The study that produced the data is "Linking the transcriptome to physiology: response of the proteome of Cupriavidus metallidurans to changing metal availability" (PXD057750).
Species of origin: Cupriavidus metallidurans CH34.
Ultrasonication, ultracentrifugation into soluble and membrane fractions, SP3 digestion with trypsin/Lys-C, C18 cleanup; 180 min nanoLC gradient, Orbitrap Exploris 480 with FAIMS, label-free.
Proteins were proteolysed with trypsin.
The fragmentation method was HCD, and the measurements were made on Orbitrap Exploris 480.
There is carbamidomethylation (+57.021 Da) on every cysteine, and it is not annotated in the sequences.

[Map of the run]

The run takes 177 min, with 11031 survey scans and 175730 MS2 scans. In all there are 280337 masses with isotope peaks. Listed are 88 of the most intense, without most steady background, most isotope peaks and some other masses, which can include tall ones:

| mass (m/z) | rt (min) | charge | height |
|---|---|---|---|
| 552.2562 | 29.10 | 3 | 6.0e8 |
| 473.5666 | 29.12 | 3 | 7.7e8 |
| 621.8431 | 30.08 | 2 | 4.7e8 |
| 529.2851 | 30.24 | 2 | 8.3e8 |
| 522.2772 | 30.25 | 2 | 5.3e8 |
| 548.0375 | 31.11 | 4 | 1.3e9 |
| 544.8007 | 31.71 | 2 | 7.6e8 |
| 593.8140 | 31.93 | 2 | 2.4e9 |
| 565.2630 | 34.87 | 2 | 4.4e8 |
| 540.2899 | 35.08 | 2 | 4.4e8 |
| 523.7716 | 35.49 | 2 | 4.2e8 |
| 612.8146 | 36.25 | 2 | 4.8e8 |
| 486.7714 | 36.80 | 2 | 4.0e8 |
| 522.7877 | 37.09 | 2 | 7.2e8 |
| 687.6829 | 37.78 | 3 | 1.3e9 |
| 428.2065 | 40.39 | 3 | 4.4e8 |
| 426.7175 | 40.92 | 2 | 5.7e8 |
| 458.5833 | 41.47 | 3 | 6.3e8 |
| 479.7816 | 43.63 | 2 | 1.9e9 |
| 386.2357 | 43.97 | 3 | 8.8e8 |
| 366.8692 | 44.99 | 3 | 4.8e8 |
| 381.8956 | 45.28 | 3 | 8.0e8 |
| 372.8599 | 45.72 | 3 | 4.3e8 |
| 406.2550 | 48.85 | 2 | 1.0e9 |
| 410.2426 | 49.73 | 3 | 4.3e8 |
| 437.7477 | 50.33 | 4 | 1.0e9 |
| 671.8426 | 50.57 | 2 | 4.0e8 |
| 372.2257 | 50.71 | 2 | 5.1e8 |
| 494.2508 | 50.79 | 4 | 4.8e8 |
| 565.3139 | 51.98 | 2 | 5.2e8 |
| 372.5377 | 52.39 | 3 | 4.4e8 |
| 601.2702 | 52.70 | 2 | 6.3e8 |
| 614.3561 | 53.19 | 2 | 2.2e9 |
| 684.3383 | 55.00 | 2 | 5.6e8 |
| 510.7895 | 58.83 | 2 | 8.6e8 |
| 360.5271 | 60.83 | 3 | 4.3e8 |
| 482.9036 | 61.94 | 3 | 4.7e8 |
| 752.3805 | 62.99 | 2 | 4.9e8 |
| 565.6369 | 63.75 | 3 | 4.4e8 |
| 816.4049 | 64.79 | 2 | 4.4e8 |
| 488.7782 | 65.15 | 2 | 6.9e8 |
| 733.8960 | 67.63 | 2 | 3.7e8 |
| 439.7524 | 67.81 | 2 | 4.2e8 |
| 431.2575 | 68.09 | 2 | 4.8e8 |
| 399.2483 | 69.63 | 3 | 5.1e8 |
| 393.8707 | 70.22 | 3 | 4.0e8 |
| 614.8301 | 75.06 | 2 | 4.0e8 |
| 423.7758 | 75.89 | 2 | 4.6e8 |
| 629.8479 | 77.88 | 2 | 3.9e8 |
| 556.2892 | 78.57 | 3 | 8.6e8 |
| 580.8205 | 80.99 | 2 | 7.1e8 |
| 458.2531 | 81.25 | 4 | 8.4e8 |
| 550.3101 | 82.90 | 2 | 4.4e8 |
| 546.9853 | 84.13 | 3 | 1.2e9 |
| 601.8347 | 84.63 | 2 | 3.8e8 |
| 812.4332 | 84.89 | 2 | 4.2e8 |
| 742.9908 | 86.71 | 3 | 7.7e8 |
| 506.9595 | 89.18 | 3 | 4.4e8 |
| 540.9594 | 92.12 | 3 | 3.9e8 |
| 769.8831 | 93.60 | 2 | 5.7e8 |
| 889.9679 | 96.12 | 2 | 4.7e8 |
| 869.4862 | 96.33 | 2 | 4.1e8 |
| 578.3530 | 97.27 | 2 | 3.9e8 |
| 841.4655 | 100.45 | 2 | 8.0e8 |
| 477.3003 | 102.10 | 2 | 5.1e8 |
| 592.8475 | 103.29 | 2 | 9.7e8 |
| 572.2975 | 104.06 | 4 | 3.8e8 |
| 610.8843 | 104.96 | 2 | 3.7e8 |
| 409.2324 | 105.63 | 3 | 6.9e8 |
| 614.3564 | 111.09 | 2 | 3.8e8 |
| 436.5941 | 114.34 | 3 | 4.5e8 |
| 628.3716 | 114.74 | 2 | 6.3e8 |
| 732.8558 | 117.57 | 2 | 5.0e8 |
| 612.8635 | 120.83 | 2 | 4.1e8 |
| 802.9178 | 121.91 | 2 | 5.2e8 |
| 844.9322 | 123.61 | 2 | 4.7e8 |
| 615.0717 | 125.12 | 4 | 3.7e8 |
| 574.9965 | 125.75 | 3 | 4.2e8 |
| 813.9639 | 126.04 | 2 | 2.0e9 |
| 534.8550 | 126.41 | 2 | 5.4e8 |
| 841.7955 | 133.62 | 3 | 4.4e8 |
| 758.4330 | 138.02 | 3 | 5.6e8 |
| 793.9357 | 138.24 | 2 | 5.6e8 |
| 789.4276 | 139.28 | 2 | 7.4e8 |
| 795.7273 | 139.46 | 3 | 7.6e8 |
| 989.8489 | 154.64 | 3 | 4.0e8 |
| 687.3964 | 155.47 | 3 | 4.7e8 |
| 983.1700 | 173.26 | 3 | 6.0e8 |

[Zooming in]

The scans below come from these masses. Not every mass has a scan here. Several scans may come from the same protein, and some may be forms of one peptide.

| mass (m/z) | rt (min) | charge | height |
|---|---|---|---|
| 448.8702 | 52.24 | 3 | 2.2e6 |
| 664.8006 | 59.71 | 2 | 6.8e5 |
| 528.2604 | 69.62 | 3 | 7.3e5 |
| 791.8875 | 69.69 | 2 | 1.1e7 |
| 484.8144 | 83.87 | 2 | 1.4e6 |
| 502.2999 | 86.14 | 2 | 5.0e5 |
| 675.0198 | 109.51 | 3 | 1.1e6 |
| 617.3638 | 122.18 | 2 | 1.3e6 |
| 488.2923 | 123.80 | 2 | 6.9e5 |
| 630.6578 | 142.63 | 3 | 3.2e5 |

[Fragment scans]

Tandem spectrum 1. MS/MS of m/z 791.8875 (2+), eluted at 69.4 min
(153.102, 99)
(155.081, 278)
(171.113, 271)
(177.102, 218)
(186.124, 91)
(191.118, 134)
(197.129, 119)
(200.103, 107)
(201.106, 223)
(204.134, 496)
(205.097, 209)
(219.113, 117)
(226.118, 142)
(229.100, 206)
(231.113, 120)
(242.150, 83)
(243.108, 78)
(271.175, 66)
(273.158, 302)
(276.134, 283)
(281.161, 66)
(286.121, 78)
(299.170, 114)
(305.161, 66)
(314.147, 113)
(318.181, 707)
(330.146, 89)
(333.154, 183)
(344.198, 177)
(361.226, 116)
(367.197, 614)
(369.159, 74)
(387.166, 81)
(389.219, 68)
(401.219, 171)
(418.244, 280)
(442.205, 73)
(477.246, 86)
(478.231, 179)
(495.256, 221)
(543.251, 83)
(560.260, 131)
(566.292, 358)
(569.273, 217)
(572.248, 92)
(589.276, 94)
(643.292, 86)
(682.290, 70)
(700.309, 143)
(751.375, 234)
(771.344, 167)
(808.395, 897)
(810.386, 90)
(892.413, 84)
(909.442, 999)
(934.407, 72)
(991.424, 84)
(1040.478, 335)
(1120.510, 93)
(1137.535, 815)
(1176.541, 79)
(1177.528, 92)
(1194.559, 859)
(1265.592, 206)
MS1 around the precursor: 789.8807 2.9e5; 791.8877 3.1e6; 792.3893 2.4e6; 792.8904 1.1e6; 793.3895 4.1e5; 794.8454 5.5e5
Interpretation: LGFAGPMTGGQAQYGK
Confidence: 0.99
Protein: ABC-type transporter, periplasmic component (Branched-chain amino acid transport) (Rmet_3488, Q1LHL6)
Labelled peaks: 153.102 -> b2-18; 155.081 -> int. GP; 171.113 -> b2; 177.102 -> int. GF-28; 186.124 -> y2-18; 191.118 -> int. FA-28; 200.103 -> int. QA; 201.106 -> int. PM-28; 204.134 -> y2; 205.097 -> int. GF; 219.113 -> int. FA; 226.118 -> int. AGP; 229.100 -> int. PM; 243.108 -> int. GGQ; 276.134 -> int. GFA; 286.121 -> int. GPM; 314.147 -> int. GGQA; 318.181 -> b3; 330.146 -> int. PMT; 333.154 -> int. GFAG; 361.226 -> a4; 367.197 -> y3; 387.166 -> int. GPMT; 389.219 -> b4; 477.246 -> y4-18; 478.231 -> y4-17; 495.256 -> y4; 560.260 -> y11-18(2+); 566.292 -> y5; 569.273 -> y11(2+); 572.248 -> int. PMTGGQ; 751.375 -> y7; 808.395 -> y8; 892.413 -> y9-17; 909.442 -> y9; 1040.478 -> y10; 1120.510 -> y11-17; 1137.535 -> y11; 1176.541 -> y12-18; 1177.528 -> y12-17; 1194.559 -> y12; 1265.592 -> y13

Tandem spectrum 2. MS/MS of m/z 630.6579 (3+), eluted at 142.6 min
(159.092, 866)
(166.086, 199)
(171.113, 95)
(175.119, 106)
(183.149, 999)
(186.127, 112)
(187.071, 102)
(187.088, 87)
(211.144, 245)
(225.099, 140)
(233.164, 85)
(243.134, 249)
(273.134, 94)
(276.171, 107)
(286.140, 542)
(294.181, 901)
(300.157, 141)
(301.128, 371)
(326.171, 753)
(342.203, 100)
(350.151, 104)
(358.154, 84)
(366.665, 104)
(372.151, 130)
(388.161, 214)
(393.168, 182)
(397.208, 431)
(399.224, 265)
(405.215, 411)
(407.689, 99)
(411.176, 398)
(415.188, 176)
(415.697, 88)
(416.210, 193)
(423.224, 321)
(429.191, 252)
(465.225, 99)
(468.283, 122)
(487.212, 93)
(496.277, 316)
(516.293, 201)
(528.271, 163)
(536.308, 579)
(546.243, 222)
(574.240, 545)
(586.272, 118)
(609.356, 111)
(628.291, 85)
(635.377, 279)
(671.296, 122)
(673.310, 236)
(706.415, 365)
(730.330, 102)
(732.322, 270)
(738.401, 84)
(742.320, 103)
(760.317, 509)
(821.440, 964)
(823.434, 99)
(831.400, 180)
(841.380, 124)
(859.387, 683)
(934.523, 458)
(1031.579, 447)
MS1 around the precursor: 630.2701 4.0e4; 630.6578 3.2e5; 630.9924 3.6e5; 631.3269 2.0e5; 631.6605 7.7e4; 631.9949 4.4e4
Interpretation: WSHYWVPLDAVIEFK
Confidence: 0.99
Protein: RNA pyrophosphohydrolase (rppH, Q1LIQ3)
Labelled peaks: 159.092 -> W immonium; 171.113 -> int. AV; 183.149 -> int. PL-28; 187.071 -> int. DA; 211.144 -> int. PL; 225.099 -> int. SH; 243.134 -> int. IE; 273.134 -> int. HY-28; 276.171 -> y2-18; 286.140 -> int. DAV; 294.181 -> y2; 300.157 -> int. LDA; 301.128 -> int. HY; 326.171 -> int. PLD; 342.203 -> int. VIE; 350.151 -> int. YW; 388.161 -> int. SHY; 393.168 -> b3-18; 397.208 -> int. PLDA; 399.224 -> int. LDAV; 405.215 -> y3-18; 411.176 -> b3; 423.224 -> y3; 487.212 -> int. HYW; 496.277 -> int. PLDAV; 516.293 -> y9(2+); 536.308 -> y4; 546.243 -> a4; 574.240 -> b4; 609.356 -> int. PLDAVI; 628.291 -> b10(2+); 635.377 -> y5; 706.415 -> y6; 732.322 -> a5; 760.317 -> b5; 821.440 -> y7; 841.380 -> b6-18; 859.387 -> b6; 934.523 -> y8; 1031.579 -> y9

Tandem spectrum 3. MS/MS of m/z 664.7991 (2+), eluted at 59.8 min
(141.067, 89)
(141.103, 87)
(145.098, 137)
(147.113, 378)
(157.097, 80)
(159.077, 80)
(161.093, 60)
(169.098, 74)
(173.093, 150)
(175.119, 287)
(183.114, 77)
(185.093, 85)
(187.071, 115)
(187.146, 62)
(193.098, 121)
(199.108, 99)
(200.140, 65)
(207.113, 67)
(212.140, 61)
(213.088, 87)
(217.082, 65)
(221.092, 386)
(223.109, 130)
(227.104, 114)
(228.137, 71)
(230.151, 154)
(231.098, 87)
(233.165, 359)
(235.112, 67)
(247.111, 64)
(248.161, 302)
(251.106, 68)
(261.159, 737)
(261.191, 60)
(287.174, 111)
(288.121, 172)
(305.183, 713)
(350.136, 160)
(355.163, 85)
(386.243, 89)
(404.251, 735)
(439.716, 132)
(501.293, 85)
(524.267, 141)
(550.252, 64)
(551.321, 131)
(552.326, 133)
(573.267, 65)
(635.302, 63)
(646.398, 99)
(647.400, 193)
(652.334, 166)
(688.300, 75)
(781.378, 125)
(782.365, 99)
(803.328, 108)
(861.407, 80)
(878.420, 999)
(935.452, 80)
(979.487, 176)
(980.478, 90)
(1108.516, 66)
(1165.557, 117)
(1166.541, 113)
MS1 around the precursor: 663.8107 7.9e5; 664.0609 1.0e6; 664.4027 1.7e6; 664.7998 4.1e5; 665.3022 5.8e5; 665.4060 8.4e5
Interpretation: YGETPEQAMFR
Confidence: 0.99
Protein: RNA pyrophosphohydrolase (rppH, Q1LIQ3)
Labelled peaks: 175.119 -> y1; 193.098 -> a2; 221.092 -> b2; 288.121 -> int. GET; 350.136 -> b3; 355.163 -> int. PEQ; 439.716 -> y7(2+); 524.267 -> y4; 635.302 -> y5-17; 652.334 -> y5; 781.378 -> y6; 861.407 -> y7-17; 878.420 -> y7; 1108.516 -> y9

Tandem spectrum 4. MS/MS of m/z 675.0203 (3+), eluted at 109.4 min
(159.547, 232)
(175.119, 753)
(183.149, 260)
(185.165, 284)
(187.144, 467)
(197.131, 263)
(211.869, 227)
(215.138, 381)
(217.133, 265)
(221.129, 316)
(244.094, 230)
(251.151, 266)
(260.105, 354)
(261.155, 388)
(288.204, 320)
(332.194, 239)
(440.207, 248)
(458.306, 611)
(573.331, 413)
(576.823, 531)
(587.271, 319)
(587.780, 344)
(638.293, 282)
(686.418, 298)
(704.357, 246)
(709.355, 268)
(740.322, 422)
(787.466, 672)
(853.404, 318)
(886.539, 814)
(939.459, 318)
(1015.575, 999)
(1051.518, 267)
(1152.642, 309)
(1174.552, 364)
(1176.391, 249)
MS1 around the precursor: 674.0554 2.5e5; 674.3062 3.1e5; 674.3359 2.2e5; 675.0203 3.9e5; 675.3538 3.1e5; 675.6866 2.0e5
Interpretation: QDANTLDLHEVTIDAVLR
Confidence: 0.99
Protein: FMN dependent NADH:quinone oxidoreductase (azoR, Q1LN03)
Labelled peaks: 175.119 -> y1; 187.144 -> int. TL-28; 215.138 -> int. TL; 244.094 -> b2; 251.151 -> int. LH; 288.204 -> y2; 458.306 -> y4; 573.331 -> y5; 576.823 -> y10(2+); 686.418 -> y6; 740.322 -> b7-18; 787.466 -> y7; 853.404 -> b8-18; 886.539 -> y8; 1015.575 -> y9; 1152.642 -> y10

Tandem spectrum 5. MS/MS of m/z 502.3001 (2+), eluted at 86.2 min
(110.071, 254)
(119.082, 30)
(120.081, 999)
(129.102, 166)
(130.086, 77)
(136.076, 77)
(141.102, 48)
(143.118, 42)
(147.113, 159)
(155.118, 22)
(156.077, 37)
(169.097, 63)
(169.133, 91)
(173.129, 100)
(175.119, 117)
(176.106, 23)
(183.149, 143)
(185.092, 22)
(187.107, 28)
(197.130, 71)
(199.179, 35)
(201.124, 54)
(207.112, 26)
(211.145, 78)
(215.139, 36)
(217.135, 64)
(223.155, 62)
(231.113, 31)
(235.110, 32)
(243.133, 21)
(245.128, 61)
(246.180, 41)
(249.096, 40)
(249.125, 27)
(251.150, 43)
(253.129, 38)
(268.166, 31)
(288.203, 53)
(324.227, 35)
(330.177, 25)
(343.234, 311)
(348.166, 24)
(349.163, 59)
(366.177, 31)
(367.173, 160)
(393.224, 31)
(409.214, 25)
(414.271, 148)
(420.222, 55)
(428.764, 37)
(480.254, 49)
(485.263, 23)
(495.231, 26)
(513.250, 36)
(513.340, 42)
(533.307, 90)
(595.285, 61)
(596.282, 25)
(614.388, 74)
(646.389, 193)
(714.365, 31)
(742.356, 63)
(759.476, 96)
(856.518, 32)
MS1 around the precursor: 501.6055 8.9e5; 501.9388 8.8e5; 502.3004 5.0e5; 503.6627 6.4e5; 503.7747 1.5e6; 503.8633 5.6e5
Interpretation: FPIILTSGR
Confidence: 0.99
Protein: Formate dehydrogenase alpha subunit (Fe4S4 domain) (fdhA, Q1LJP2)
Labelled peaks: 120.081 -> F immonium; 175.119 -> y1; 217.135 -> a2; 245.128 -> b2; 324.227 -> int. PII; 420.222 -> y4; 428.764 -> y8(2+); 533.307 -> y5; 646.389 -> y6; 759.476 -> y7; 856.518 -> y8
Likely interfering peptide: TQHINFFTVAPVK/3 at m/z 501.28, with 147.113 -> y1; 246.180 -> y2; 343.234 -> y3; 367.173 -> b3; 414.271 -> y4; 480.254 -> b4; 513.340 -> y5; 614.388 -> y6

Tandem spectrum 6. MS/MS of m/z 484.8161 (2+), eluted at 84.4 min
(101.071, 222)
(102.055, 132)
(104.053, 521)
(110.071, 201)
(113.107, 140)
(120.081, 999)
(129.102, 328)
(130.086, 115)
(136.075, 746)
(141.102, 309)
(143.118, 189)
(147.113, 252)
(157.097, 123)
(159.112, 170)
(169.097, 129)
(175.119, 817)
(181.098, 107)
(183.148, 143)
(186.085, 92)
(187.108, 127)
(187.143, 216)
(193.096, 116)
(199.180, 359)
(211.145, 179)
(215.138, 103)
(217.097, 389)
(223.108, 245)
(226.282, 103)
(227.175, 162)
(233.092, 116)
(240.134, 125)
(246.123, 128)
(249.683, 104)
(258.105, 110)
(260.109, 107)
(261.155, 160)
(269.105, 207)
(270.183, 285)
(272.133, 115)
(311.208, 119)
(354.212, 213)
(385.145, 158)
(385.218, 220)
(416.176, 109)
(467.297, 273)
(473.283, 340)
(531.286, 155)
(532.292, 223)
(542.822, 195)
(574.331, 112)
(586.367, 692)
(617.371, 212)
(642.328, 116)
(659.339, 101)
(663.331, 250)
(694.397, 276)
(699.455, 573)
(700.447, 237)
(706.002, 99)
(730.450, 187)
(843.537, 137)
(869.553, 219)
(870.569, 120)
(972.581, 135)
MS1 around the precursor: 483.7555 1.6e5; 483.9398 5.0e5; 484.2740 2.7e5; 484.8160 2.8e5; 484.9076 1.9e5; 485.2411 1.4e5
Interpretation: VGIILINAR
Confidence: 0.99
Protein: RNA pyrophosphohydrolase (rppH, Q1LIQ3)
Labelled peaks: 129.102 -> a2; 157.097 -> b2; 175.119 -> y1; 270.183 -> b3; 473.283 -> y4; 586.367 -> y5; 699.455 -> y6; 869.553 -> y8

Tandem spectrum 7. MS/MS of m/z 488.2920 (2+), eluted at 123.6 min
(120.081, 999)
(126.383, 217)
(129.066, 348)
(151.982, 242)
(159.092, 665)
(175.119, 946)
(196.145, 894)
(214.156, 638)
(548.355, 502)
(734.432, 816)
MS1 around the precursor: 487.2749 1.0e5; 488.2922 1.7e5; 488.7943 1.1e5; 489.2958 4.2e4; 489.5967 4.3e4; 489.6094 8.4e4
Interpretation: QIWFLLR
Confidence: 0.98
Protein: RNA pyrophosphohydrolase (rppH, Q1LIQ3)
Labelled peaks: 120.081 -> F immonium; 159.092 -> W immonium; 175.119 -> y1; 214.156 -> a2; 548.355 -> y4; 734.432 -> y5

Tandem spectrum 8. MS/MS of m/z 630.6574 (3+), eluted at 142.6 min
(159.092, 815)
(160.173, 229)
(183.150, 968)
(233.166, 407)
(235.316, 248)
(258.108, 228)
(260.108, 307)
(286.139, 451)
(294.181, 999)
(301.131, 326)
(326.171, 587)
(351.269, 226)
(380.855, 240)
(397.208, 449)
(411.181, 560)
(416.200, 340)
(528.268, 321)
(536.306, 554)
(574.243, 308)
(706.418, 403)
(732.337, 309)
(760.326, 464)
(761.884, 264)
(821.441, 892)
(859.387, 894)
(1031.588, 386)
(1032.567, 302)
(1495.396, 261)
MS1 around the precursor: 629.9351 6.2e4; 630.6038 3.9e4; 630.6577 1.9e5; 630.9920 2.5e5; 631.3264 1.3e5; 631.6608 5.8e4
Same precursor as scan 2 and at about the same time. Shared peaks include scan 2's b4, b5, b6, y2, y4, y6, y7 and y9.
Interpretation: WSHYWVPLDAVIEFK
Confidence: 0.99
Protein: RNA pyrophosphohydrolase (rppH, Q1LIQ3)
Labelled peaks: 159.092 -> W immonium; 286.139 -> int. DAV; 294.181 -> y2; 301.131 -> int. HY; 326.171 -> int. PLD; 397.208 -> int. PLDA; 411.181 -> b3; 536.306 -> y4; 574.243 -> b4; 706.418 -> y6; 760.326 -> b5; 821.441 -> y7; 859.387 -> b6; 1031.588 -> y9

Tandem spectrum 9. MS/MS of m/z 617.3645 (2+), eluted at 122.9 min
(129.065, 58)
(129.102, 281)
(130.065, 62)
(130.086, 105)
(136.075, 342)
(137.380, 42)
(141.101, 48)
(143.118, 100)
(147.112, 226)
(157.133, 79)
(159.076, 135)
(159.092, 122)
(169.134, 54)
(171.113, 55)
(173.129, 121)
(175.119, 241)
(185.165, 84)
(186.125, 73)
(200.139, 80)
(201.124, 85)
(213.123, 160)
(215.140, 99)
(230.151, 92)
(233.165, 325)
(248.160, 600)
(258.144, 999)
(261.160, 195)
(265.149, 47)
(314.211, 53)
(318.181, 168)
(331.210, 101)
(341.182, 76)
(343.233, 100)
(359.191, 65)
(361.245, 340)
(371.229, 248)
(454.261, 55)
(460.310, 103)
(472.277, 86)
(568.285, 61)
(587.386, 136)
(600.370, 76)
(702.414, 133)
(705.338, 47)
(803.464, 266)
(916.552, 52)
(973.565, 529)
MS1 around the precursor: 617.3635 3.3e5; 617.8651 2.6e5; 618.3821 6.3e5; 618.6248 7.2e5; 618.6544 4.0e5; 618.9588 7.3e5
Interpretation: FLGITDISIVR
Confidence: 0.99
Protein: FMN dependent NADH:quinone oxidoreductase (azoR, Q1LN03)
Labelled peaks: 175.119 -> y1; 233.165 -> a2; 261.160 -> b2; 318.181 -> b3; 587.386 -> y5; 702.414 -> y6; 803.464 -> y7; 916.552 -> y8; 973.565 -> y9

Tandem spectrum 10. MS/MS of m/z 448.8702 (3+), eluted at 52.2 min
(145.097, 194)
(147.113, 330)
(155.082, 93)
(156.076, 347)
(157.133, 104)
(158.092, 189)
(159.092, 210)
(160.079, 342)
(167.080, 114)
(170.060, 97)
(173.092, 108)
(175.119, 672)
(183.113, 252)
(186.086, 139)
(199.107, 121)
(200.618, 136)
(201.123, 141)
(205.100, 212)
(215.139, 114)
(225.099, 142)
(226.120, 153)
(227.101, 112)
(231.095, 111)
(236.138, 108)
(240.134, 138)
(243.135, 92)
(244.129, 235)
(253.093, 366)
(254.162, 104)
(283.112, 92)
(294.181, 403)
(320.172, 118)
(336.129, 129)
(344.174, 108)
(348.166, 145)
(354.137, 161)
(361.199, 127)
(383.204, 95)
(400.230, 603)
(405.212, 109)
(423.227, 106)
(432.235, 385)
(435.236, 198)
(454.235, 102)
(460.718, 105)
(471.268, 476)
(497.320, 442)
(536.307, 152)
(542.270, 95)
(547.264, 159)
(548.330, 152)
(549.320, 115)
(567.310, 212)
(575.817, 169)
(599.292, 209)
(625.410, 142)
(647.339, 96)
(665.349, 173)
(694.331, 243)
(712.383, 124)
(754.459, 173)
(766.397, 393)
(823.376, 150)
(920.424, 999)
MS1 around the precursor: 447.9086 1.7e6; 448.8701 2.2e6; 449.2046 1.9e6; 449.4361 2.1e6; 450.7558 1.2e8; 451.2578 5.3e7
Interpretation: ATDHPEFDAWR
Confidence: 0.99
Protein: RNA pyrophosphohydrolase (rppH, Q1LIQ3)
Labelled peaks: 145.097 -> a2; 155.082 -> b2-18; 158.092 -> y1-17; 159.092 -> W immonium; 173.092 -> b2; 175.119 -> y1; 344.174 -> y2-17; 361.199 -> y2; 432.235 -> y3; 460.718 -> y7(2+); 547.264 -> y4; 694.331 -> y5; 823.376 -> y6; 920.424 -> y7

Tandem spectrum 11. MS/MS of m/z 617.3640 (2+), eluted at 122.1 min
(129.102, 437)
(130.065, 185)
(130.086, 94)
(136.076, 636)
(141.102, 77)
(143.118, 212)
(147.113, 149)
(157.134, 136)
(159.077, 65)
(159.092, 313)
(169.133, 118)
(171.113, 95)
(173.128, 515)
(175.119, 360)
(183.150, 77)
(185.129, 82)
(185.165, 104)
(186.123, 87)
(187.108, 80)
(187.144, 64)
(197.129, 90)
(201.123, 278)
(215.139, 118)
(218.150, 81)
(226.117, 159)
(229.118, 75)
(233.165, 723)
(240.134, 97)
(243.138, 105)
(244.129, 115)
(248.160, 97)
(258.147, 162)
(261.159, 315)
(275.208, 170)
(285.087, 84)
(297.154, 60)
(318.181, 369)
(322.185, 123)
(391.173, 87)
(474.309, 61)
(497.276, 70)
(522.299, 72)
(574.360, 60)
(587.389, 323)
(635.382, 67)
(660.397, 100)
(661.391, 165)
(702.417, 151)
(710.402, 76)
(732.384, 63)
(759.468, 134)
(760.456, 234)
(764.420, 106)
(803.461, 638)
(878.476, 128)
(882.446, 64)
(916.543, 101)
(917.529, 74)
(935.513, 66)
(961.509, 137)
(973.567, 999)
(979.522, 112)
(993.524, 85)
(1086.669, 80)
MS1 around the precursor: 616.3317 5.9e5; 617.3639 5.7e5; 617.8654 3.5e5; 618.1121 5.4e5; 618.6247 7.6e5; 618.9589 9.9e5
The same precursor as scan 9. The peaks in common include that scan's b2, b3, y1, y5, y6, y7, y8 and y9.
Interpretation: FLGITDISIVR
Confidence: 0.99
Protein: FMN dependent NADH:quinone oxidoreductase (azoR, Q1LN03)
Labelled peaks: 175.119 -> y1; 233.165 -> a2; 261.159 -> b2; 318.181 -> b3; 474.309 -> y4; 587.389 -> y5; 702.417 -> y6; 803.461 -> y7; 916.543 -> y8; 973.567 -> y9

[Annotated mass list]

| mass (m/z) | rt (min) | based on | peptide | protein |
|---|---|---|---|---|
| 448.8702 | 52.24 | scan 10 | ATDHPEFDAWR | rppH |
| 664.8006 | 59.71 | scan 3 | YGETPEQAMFR | rppH |
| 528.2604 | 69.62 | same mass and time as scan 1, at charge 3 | LGFAGPMTGGQAQYGK | ABC-type transporter, periplasmic component (Branched-chain amino acid transport) (Q1LHL6) |
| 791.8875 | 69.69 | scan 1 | LGFAGPMTGGQAQYGK | ABC-type transporter, periplasmic component (Branched-chain amino acid transport) (Q1LHL6) |
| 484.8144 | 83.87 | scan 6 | VGIILINAR | rppH |
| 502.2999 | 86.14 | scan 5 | FPIILTSGR | fdhA |
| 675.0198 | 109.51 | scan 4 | QDANTLDLHEVTIDAVLR | azoR |
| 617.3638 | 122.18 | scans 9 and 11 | FLGITDISIVR | azoR |
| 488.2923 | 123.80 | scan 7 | QIWFLLR | rppH |
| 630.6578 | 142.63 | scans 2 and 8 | WSHYWVPLDAVIEFK | rppH |

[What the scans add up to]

- Scans 2, 3, 6, 7, 8 and 10: 5 peptides of RNA pyrophosphohydrolase (rppH, Q1LIQ3). These scans cover residues 11-19, 42-52, 97-103 and 115-140 of its 241 residues.
- Scans 4, 9 and 11: 2 peptides of FMN dependent NADH:quinone oxidoreductase (azoR, Q1LN03). These scans cover residues 145-173 of its 207 residues.